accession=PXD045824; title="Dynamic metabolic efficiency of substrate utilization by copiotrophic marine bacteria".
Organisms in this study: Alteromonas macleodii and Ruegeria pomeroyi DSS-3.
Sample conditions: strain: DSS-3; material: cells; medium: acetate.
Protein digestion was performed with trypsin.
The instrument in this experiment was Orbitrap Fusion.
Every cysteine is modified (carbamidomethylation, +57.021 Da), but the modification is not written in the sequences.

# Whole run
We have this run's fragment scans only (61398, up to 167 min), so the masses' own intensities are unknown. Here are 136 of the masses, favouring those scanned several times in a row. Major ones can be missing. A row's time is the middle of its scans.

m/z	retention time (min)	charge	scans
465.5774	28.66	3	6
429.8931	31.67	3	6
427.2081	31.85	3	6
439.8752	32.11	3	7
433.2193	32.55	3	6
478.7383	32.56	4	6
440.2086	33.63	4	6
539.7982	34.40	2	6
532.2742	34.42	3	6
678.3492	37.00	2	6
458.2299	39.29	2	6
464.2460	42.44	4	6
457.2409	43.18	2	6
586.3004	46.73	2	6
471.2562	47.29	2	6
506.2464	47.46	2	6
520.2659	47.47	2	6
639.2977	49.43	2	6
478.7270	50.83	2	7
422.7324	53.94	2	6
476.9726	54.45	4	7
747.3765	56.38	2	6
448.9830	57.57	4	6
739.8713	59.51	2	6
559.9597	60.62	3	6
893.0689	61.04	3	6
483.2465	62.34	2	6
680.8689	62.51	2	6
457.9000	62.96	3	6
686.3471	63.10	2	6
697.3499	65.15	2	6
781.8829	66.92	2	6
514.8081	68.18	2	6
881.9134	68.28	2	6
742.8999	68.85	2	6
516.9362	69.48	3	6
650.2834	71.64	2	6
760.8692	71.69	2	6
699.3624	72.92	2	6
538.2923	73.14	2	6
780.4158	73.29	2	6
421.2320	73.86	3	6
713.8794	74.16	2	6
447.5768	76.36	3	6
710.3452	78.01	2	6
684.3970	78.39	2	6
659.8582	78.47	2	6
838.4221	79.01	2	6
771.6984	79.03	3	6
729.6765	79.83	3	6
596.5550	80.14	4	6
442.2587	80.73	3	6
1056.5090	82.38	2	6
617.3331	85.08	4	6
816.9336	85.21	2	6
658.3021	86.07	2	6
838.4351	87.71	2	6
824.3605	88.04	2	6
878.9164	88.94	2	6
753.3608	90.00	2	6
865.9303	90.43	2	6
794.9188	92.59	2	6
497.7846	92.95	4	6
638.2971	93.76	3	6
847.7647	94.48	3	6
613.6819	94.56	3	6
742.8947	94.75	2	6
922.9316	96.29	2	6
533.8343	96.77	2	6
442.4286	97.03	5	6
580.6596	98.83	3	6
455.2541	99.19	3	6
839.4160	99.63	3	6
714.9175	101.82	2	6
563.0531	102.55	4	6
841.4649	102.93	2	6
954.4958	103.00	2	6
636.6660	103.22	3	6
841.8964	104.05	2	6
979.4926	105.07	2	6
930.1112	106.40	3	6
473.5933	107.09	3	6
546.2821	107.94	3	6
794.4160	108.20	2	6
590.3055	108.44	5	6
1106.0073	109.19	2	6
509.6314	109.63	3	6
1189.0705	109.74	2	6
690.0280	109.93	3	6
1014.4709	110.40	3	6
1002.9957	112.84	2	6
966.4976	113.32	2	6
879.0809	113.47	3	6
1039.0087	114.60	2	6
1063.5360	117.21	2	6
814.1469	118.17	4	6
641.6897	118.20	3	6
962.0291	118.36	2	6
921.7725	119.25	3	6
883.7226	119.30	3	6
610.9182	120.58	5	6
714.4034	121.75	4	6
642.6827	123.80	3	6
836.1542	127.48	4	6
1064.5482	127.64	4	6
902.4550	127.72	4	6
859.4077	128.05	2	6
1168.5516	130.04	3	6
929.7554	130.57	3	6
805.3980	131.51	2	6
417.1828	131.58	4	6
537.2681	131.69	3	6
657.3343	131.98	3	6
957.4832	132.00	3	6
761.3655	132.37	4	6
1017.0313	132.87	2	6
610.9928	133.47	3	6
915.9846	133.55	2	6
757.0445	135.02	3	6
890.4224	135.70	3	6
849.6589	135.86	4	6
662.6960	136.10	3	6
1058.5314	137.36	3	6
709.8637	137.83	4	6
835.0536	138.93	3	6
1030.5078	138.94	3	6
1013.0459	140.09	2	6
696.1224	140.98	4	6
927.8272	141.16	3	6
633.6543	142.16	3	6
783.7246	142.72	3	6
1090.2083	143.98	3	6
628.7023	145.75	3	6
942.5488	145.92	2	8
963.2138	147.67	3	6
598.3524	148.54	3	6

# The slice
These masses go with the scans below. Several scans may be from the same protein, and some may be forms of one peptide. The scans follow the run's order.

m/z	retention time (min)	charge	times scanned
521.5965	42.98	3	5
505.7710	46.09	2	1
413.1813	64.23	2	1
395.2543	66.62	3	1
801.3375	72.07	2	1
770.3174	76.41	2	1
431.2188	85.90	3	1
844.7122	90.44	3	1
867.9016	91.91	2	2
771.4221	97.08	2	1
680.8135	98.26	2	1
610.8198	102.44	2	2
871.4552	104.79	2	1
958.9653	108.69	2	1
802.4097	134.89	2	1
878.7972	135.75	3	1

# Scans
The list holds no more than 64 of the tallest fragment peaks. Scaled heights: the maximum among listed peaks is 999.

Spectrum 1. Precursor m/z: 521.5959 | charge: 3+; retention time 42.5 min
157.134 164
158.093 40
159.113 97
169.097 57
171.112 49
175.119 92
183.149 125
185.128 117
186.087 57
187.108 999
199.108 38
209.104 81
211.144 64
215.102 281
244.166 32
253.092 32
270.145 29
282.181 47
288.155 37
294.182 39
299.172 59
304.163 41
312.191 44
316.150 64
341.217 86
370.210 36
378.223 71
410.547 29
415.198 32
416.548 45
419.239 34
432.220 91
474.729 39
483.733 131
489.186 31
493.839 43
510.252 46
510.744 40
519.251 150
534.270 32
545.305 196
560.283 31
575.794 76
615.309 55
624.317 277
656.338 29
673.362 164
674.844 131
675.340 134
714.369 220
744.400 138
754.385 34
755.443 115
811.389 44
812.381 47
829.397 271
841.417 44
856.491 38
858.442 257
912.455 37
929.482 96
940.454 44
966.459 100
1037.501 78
Peptide: no reliable match

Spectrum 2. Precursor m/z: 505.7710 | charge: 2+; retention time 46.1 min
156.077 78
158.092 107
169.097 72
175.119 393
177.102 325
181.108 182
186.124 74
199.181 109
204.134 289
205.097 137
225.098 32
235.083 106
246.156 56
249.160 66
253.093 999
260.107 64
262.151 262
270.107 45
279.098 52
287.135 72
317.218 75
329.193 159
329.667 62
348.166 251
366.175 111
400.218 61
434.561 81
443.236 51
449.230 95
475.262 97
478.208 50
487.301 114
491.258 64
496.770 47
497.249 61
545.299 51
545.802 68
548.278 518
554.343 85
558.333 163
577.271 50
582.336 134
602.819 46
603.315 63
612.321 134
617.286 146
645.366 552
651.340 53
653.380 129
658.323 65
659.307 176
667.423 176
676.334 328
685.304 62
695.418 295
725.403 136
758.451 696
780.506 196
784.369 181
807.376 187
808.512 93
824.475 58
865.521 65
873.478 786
Peptide: HDISAGALAR
Posterior probability: 0.99
Peak labels: 175.12 y1+ +R, 246.16 y2+ +A, 487.30 y5+ +GAL, 558.33 y6+ +A, 645.37 y7+ +S, 758.45 y8+ +I, 873.48 y9+ +D, 253.09 b2+ +HD, 366.18 b3+ +I, 158.09 y1-NH3+, 235.08 b2-H2O+, 348.17 b3-H2O+, 225.10 a2+, 496.77 prec-H2O++, 287.14 int. SAGA
Likely co-fragmented peptide: AAAPDGAHVLHGSGVR (3+, m/z 505.60): 475.26 y5+, 612.32 y6+, 725.40 y7+, 824.48 y8+

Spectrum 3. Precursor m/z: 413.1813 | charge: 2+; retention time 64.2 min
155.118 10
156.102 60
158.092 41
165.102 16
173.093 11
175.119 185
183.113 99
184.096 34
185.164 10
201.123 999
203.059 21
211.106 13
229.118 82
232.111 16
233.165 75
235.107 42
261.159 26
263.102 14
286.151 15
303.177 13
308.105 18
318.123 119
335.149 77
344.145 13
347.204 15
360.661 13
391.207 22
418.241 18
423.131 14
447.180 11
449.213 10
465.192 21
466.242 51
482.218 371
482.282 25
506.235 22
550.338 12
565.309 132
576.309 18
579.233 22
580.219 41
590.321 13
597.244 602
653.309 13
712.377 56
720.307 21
Peptide: FGDAEMR
Posterior probability: 0.85
Peak labels: 175.12 y1+ +R, 506.24 y4+ +AEM, 158.09 y1-NH3+

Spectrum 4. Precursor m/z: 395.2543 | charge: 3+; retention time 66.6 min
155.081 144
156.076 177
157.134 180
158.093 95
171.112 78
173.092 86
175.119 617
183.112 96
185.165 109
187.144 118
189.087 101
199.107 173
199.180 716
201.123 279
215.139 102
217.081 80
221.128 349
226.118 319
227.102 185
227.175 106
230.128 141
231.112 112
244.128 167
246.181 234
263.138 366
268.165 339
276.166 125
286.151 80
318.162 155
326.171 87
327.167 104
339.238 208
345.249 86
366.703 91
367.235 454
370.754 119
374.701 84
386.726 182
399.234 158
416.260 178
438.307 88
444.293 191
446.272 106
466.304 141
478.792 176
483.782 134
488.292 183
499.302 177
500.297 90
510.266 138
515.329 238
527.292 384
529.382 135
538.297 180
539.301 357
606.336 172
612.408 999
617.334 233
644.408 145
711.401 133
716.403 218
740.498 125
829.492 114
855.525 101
Peptide: LLTDKPGLVVK picked at isotope +1
Posterior probability: 0.99
Peak labels: 246.18 y2+ +VK, 345.25 y3+ +V, 612.41 y6+ +PGL, 740.50 y7+ +K, 370.75 y7++, 855.53 y8+ +D, 478.79 y9++ +T, 227.18 b2+ +LL, 199.18 a2+, 268.17 int. PGL, 367.24 int. PGLV, 466.30 int. PGLVV

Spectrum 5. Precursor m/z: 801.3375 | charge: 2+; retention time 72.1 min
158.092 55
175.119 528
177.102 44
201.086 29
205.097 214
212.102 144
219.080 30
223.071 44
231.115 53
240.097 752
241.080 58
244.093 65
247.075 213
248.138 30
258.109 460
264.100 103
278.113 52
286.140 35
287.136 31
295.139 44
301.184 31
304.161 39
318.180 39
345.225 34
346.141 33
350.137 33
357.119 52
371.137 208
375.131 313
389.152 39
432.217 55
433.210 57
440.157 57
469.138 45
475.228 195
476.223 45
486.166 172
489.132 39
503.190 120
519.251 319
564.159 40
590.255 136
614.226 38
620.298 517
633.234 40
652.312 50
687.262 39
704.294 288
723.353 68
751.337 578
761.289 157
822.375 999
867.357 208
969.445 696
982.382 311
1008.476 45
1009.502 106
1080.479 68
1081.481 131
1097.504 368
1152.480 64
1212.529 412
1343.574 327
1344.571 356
Peptide: none found
Some peaks fit a peptide that may have been co-isolated: EQMDQFAMTSQER (2+, m/z 800.84): 175.12 y1+, 258.11 b2+, 304.16 y2+, 389.15 b3+, 432.22 y3+, 519.25 y4+, 620.30 y5+, 751.34 y6+, 822.38 y7+, 969.45 y8+, 1097.50 y9+, 1212.53 y10+, 1343.57 y11+

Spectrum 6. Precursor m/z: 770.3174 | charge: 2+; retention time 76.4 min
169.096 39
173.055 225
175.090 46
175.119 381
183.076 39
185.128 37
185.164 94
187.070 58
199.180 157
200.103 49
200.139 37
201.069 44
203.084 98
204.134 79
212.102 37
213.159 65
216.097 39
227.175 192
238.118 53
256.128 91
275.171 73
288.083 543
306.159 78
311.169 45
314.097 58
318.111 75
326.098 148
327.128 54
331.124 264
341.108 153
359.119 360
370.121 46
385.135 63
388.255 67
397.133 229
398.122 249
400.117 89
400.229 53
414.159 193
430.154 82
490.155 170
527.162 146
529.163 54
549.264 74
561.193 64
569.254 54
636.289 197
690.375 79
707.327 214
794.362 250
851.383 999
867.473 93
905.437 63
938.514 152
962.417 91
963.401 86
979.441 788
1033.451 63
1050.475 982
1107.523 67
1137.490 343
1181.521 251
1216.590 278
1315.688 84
Peptide: GDDAMAQGSASGWMR
Posterior probability: 0.99
Peak labels: 175.12 y1+ +R, 306.16 y2+ +M, 549.26 y4+ +GW, 636.29 y5+ +S, 707.33 y6+ +A, 794.36 y7+ +S, 851.38 y8+ +G, 979.44 y9+ +Q, 1050.48 y10+ +A, 1181.52 y11+ +M, 173.06 b2+ +GD, 288.08 b3+ +D, 359.12 b4+ +A, 490.16 b5+ +M, 561.19 b6+ +A, 962.42 y9-NH3+, 1033.45 y10-NH3+, 341.11 b4-H2O+, 331.12 a4+, 175.09 int. AM-CO, 187.07 int. DA, 200.10 int. AQ, 203.08 int. AM, 216.10 int. GSA, 318.11 int. DAM

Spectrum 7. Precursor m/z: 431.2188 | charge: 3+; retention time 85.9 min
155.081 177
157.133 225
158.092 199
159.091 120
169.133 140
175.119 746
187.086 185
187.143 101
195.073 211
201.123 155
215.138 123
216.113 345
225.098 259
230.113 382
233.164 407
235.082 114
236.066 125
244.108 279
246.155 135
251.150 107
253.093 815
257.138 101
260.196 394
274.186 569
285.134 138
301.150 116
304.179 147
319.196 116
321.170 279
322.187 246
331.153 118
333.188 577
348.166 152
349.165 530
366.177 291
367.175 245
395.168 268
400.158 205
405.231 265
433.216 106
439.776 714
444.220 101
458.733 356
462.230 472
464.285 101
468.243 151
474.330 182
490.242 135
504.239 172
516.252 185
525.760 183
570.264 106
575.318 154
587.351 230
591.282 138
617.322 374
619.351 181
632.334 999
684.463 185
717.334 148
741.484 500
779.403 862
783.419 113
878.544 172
Peptide: FLDHFGLESAR
Posterior probability: 0.99
Peak labels: 175.12 y1+ +R, 246.16 y2+ +A, 333.19 y3+ +S, 462.23 y4+ +E, 575.32 y5+ +L, 632.33 y6+ +G, 779.40 y7+ +F, 458.73 y8++ +H, 516.25 y9++ +D, 717.33 b6+, 158.09 y1-NH3+, 444.22 y4-H2O+, 233.16 a2+, 366.18 int. LDH, 400.16 int. DHF

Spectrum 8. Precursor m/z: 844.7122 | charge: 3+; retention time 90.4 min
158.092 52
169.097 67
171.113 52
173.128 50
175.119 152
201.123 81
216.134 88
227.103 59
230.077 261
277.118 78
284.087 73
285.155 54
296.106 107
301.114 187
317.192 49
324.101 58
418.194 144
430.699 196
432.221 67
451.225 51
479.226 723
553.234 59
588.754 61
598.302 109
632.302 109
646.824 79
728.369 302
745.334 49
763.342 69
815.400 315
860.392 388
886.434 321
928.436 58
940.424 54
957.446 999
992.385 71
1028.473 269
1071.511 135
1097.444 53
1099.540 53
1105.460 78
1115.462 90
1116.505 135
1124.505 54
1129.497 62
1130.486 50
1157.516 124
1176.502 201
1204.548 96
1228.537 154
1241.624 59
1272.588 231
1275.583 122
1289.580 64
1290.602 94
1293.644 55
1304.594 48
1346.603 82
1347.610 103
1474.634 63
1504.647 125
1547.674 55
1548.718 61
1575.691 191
Peptide: NDAPEDRTESLFEAPPMAEQER
Posterior probability: 0.99
Peak labels: 175.12 y1+ +R, 432.22 y3+ +QE, 632.30 y5+ +AE, 763.34 y6+ +M, 860.39 y7+ +P, 430.70 y7++, 957.45 y8+ +P, 479.23 y8++, 1028.47 y9+ +A, 1157.52 y10+ +E, 1304.59 y11+ +F, 1116.51 y19++, 230.08 b2+ +ND, 301.11 b3+ +A, 1115.46 b10+, 1228.54 b11+ +L, 1504.65 b13+ +FE, 1575.69 b14+ +A, 158.09 y1-NH3+, 745.33 y6-H2O+, 940.42 y8-NH3+, 284.09 b3-NH3+, 1097.44 b10-H2O+, 169.10 int. AP, 173.13 int. SL-CO, 201.12 int. SL, 227.10 int. PE, 277.12 int. FE

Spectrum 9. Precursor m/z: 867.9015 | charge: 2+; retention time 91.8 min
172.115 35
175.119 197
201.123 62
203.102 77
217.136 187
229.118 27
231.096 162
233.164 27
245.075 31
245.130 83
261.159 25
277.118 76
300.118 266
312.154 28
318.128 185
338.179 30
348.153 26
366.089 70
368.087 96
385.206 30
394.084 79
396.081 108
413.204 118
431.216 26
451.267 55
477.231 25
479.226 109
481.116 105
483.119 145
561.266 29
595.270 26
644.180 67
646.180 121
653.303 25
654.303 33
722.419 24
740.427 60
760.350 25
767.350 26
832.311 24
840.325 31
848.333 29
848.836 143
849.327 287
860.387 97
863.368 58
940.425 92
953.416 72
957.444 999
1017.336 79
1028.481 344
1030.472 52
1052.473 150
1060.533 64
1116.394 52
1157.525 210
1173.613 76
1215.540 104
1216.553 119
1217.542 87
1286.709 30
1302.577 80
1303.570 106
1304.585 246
Against scan 8, the neutral mass is about 797.33 Da lighter. The peaks in common include scan 8's y1+, y7+, y8+, y8++, y9+, y10+ and y11+. Shifted by that mass: that scan's b10+ to 318.13 (b3+ here), b11+ to 431.22 (b4+ here).
Peptide: TESLFEAPPMAEQER
Posterior probability: 0.99
Peak labels: 175.12 y1+ +R, 561.27 y4+ +EQE, 860.39 y7+ +PMA, 957.44 y8+ +P, 479.23 y8++, 1028.48 y9+ +A, 1157.53 y10+ +E, 1304.59 y11+ +F, 231.10 b2+ +TE, 318.13 b3+ +S, 431.22 b4+ +L, 1303.57 b12+, 940.43 y8-NH3+, 300.12 b3-H2O+, 413.20 b4-H2O+, 760.35 b7-H2O+, 203.10 a2+, 201.12 int. SL, 233.16 int. LF-CO, 261.16 int. LF, 277.12 int. FE, 348.15 int. FEA, 477.23 int. ESLF

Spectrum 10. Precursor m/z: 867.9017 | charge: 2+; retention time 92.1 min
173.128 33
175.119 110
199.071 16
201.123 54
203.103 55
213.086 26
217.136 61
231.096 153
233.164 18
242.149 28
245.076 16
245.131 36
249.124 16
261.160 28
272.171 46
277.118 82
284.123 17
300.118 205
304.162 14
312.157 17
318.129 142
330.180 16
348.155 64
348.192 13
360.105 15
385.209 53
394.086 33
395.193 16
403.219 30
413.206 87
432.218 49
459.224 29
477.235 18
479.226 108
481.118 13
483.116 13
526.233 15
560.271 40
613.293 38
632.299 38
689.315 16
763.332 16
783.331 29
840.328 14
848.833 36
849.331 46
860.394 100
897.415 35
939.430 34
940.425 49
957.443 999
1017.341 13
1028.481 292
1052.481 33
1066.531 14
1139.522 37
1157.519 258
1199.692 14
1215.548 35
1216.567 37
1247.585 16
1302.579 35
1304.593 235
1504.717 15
Same precursor as scan 9 and at about the same time. The peaks in common include that scan's b3+, y1+, y7+, y8+, y8++, y9+, y10+ and y11+.
Peptide: TESLFEAPPMAEQER
Posterior probability: 0.99
Peak labels: 175.12 y1+ +R, 304.16 y2+ +E, 432.22 y3+ +Q, 632.30 y5+ +AE, 763.33 y6+ +M, 860.39 y7+ +P, 957.44 y8+ +P, 479.23 y8++, 1028.48 y9+ +A, 1157.52 y10+ +E, 1304.59 y11+ +F, 1504.72 y13+ +SL, 231.10 b2+ +TE, 318.13 b3+ +S, 939.43 y8-H2O+, 940.43 y8-NH3+, 1139.52 y10-H2O+, 213.09 b2-H2O+, 300.12 b3-H2O+, 413.21 b4-H2O+, 560.27 b5-H2O+, 689.32 b6-H2O+, 203.10 a2+, 173.13 int. SL-CO, 201.12 int. SL, 233.16 int. LF-CO, 249.12 int. FE-CO, 261.16 int. LF, 277.12 int. FE, 330.18 int. SLF-H2O, 348.16 int. FEA, 348.19 int. SLF, 395.19 int. EAPP, 477.24 int. ESLF, 526.23 int. PPMAE

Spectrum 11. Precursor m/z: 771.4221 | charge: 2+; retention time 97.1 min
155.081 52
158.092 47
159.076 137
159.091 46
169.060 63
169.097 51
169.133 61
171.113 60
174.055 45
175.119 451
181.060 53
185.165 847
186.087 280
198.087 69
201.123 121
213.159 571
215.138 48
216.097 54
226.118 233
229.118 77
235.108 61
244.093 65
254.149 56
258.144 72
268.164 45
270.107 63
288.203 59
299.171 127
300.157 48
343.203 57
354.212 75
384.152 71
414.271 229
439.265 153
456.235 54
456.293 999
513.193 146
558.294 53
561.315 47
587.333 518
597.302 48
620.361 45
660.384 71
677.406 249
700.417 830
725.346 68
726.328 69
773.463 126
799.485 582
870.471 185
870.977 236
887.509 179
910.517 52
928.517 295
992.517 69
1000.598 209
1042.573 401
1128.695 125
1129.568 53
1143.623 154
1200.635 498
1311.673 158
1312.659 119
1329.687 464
Peptide: LVEGTNEVLMPALR
Posterior probability: 0.99
Peak labels: 175.12 y1+ +R, 288.20 y2+ +L, 456.29 y4+ +PA, 587.33 y5+ +M, 700.42 y6+ +L, 799.49 y7+ +V, 1042.57 y9+ +NE, 1143.62 y10+ +T, 1200.64 y11+ +G, 1329.69 y12+ +E, 213.16 b2+ +LV, 158.09 y1-NH3+, 439.27 y4-NH3+, 910.52 y8-H2O+, 1311.67 y12-H2O+, 1312.66 y12-NH3+, 725.35 b7-H2O+, 726.33 b7-NH3+, 185.17 a2+, 159.08 int. GT, 169.10 int. PA, 198.09 int. TN-H2O, 201.12 int. VE-CO, 216.10 int. TN, 229.12 int. VE, 244.09 int. NE

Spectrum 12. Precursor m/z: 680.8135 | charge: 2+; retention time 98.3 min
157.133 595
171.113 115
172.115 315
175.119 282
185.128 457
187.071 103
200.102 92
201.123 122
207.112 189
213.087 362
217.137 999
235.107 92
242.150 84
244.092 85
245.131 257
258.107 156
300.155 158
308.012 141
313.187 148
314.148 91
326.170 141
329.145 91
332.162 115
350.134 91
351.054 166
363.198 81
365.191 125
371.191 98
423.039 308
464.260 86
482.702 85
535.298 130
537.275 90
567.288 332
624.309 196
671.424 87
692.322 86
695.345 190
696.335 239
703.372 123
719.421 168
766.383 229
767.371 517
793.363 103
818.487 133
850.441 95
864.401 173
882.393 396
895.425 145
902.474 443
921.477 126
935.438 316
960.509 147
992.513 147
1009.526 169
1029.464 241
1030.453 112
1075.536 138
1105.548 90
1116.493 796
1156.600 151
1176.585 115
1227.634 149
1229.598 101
Peptide: MLSFDAEGFSTR
Posterior probability: 0.99
Peak labels: 175.12 y1+ +R, 363.20 y3+ +ST, 567.29 y5+ +GF, 696.34 y6+ +E, 767.37 y7+ +A, 882.39 y8+ +D, 1029.46 y9+ +F, 1116.49 y10+ +S, 245.13 b2+ +ML, 332.16 b3+ +S, 217.14 a2+, 258.11 int. AEG, 350.13 int. SFD
Likely co-fragmented peptide: LNHVAIAVPDLEAASAQYR (3+, m/z 680.03): 365.19 b3+, 464.26 b4+, 535.30 b5+, 537.28 y4+, 624.31 y5+, 695.35 y6+, 719.42 b7+, 766.38 y7+, 818.49 b8+, 895.43 y8+

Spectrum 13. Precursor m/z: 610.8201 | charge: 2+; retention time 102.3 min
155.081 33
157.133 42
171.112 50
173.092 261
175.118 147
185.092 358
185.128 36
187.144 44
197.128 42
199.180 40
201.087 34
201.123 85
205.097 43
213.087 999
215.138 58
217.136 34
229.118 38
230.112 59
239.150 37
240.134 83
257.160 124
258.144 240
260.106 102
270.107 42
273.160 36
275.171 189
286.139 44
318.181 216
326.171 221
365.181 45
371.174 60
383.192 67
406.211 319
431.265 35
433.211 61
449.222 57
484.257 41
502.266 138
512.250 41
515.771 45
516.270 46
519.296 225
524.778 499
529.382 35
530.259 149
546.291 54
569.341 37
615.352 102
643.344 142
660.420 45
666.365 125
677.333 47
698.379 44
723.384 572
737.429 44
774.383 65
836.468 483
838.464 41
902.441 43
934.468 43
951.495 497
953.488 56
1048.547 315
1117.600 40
Peptide: TAPDLGFLMQK
Posterior probability: 0.99
Peak labels: 275.17 y2+ +QK, 406.21 y3+ +M, 519.30 y4+ +L, 666.37 y5+ +F, 723.38 y6+ +G, 836.47 y7+ +L, 951.50 y8+ +D, 1048.55 y9+ +P, 524.78 y9++, 173.09 b2+ +TA, 257.16 y2-H2O+, 258.14 y2-NH3+, 502.27 y4-NH3+, 934.47 y8-NH3+, 515.77 y9-H2O++, 516.27 y9-NH3++, 155.08 b2-H2O+, 171.11 int. LG, 185.09 int. PD-CO, 201.12 int. DL-CO, 205.10 int. GF, 213.09 int. PD, 229.12 int. DL, 260.11 int. MQ, 286.14 int. DLG, 318.18 int. LGF, 326.17 int. PDL, 383.19 int. PDLG, 431.27 int. LGFL, 449.22 int. GFLM, 530.26 int. PDLGF, 643.34 int. PDLGFL

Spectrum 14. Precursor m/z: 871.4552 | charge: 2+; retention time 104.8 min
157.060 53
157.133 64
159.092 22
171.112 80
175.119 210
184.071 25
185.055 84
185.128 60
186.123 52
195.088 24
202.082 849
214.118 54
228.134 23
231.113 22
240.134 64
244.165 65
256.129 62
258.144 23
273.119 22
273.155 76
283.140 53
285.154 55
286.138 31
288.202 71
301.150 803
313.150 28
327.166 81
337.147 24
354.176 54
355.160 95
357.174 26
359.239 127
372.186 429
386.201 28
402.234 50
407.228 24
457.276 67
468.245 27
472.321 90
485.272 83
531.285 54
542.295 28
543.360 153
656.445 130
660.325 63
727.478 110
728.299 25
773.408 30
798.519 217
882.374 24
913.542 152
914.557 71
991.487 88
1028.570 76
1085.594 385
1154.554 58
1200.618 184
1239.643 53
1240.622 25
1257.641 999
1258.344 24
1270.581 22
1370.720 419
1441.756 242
Peptide: SNVALGDGDDAALALAIR
Posterior probability: 0.99
Peak labels: 175.12 y1+ +R, 288.20 y2+ +I, 359.24 y3+ +A, 472.32 y4+ +L, 543.36 y5+ +A, 656.45 y6+ +L, 727.48 y7+ +A, 798.52 y8+ +A, 913.54 y9+ +D, 457.28 y9++, 1028.57 y10+ +D, 1085.59 y11+ +G, 1200.62 y12+ +D, 1257.64 y13+ +G, 1370.72 y14+ +L, 1441.76 y15+ +A, 202.08 b2+ +SN, 301.15 b3+ +V, 372.19 b4+ +A, 485.27 b5+ +L, 542.30 b6+ +G, 1270.58 b14+, 1240.62 y13-NH3+, 184.07 b2-H2O+, 185.06 b2-NH3+, 283.14 b3-H2O+, 354.18 b4-H2O+, 355.16 b4-NH3+, 468.25 b5-NH3+, 273.16 a3+, 157.13 int. AL-CO, 171.11 int. VA, 185.13 int. AL, 186.12 int. NV-CO, 214.12 int. NV, 285.15 int. NVA, 286.14 int. LGD, 357.17 int. ALGD

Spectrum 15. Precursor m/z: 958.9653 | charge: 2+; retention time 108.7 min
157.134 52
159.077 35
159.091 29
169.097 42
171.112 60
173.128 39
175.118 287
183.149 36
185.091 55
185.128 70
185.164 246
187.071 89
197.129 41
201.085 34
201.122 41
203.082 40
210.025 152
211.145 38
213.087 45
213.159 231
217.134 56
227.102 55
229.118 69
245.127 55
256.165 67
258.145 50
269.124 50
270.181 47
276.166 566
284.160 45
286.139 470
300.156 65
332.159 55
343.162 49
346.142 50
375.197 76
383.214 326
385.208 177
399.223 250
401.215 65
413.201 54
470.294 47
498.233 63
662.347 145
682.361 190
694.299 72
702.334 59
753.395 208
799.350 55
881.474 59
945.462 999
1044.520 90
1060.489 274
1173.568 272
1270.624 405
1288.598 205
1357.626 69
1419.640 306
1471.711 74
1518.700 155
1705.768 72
Peptide: IVGEVMDIDPADLTGDTR
Posterior probability: 0.99
Peak labels: 175.12 y1+ +R, 276.17 y2+ +T, 662.35 y6+, 945.46 y9+ +PAD, 1060.49 y10+ +D, 1173.57 y11+ +I, 1288.60 y12+ +D, 1419.64 y13+ +M, 1518.70 y14+ +V, 213.16 b2+ +IV, 270.18 b3+ +G, 399.22 b4+ +E, 185.16 a2+, 159.08 int. TG, 169.10 int. PA, 185.09 int. DP-CO, 187.07 int. GE, 201.12 int. EV-CO, 213.09 int. DP, 229.12 int. EV, 286.14 int. VGE, 300.16 int. ADL, 346.14 int. VMD, 385.21 int. VGEV

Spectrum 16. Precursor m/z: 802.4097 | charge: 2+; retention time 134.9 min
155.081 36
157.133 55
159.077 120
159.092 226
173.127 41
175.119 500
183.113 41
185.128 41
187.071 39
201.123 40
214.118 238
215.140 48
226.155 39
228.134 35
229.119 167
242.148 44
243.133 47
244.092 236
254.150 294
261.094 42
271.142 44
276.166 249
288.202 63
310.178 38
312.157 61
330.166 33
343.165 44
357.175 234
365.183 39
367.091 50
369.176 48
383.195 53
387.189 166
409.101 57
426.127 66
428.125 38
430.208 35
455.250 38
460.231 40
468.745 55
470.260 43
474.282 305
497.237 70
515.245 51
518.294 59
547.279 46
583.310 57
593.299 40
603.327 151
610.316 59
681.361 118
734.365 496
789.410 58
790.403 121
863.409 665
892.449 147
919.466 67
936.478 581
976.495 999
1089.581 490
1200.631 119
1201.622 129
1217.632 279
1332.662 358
Peptide: GTIDQLLEMEWIR
Posterior probability: 0.99
Peak labels: 175.12 y1+ +R, 288.20 y2+ +I, 474.28 y3+ +W, 603.33 y4+ +E, 734.37 y5+ +M, 863.41 y6+ +E, 976.50 y7+ +L, 1089.58 y8+ +L, 1217.63 y9+ +Q, 1332.66 y10+ +D, 159.08 b2+ +GT, 387.19 b4+ +ID, 515.25 b5+ +Q, 254.15 b3-H2O+, 369.18 b4-H2O+, 497.24 b5-H2O+, 610.32 b6-H2O+, 201.12 int. ID-CO, 215.14 int. TI, 229.12 int. ID, 242.15 int. QL, 243.13 int. LE, 244.09 int. DQ, 312.16 int. TID-H2O, 330.17 int. TID, 357.18 int. IDQ, 470.26 int. IDQL, 159.09 W immonium

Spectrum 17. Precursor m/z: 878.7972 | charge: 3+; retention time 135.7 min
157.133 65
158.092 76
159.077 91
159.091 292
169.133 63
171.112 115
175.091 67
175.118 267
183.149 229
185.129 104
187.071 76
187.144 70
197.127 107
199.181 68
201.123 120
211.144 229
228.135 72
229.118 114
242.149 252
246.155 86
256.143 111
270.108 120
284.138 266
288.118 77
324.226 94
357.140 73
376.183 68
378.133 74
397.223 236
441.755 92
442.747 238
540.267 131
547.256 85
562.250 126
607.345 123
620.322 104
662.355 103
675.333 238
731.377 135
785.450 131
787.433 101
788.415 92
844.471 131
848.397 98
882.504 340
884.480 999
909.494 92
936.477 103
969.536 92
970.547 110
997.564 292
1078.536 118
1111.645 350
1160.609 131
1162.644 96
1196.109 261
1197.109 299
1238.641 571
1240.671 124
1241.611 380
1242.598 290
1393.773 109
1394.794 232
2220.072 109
Peptide: HAAPALTDLMGYPWILPPAETTLR
Posterior probability: 0.90
Peak labels: 175.12 y1+ +R, 787.43 y7+, 884.48 y8+ +P, 442.75 y8++, 997.56 y9+ +L, 1393.77 y12+ +PWI, 662.36 b7+, 1078.54 b11+, 1241.61 b12+ +Y, 158.09 y1-NH3+, 1240.67 y23-NH3++, 324.23 int. ILP, 397.22 int. PWI, 159.09 W immonium
Likely co-fragmented peptide: IDFDLALPDAPILPGDSPPLSIEAR (3+, m/z 878.13): 229.12 b2+, 246.16 y2+, 376.18 b3+, 675.33 b6+, 785.45 y7+, 788.42 b7+, 882.50 y8+, 969.54 y9+, 1238.64 y12+

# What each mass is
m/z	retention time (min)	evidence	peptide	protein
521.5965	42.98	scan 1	unassigned	-
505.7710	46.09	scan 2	HDISAGALAR	Transcriptional regulator, LysR family (Q5LPG9)
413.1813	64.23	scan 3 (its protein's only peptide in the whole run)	FGDAEMR	TRAP transporter small permease protein (Q5LTF0) (rests on one peptide)
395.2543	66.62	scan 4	LLTDKPGLVVK picked at isotope +1	Transcriptional regulator, LysR family (Q5LPG9)
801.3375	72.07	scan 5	unassigned	-
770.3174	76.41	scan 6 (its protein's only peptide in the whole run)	GDDAMAQGSASGWMR	AB hydrolase-1 domain-containing protein (Q5LTX4) (rests on one peptide)
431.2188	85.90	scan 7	FLDHFGLESAR	scpB
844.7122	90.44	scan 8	NDAPEDRTESLFEAPPMAEQER	scpB
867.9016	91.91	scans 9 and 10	TESLFEAPPMAEQER	scpB
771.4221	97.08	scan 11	LVEGTNEVLMPALR	Transcriptional regulator, LysR family (Q5LPG9)
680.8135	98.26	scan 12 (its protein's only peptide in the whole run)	MLSFDAEGFSTR	Polyamine ABC transporter, permease protein (Q5LMT7) (rests on one peptide)
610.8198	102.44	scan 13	TAPDLGFLMQK	scpB
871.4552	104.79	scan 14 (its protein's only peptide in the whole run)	SNVALGDGDDAALALAIR	Uncharacterized protein (Q5LNB2) (rests on one peptide)
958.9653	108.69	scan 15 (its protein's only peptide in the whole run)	IVGEVMDIDPADLTGDTR	Uncharacterized protein (Q5LSV3) (rests on one peptide)
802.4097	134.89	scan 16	GTIDQLLEMEWIR	scpB
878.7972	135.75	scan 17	HAAPALTDLMGYPWILPPAETTLR	Transcriptional regulator, LysR family (Q5LPG9)

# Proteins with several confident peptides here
- Scans 2, 4, 11 and 17: 4 peptides of Transcriptional regulator, LysR family (SPO2879, Q5LPG9). These scans cover residues 117-141, 184-207 and 254-263 of its 305 residues.
- Scans 7, 8, 9, 10, 13 and 16: 5 peptides of Segregation and condensation protein B (scpB, Q5LQJ0). These scans cover residues 2-23, 80-90, 131-143 and 163-173 of its 218 residues.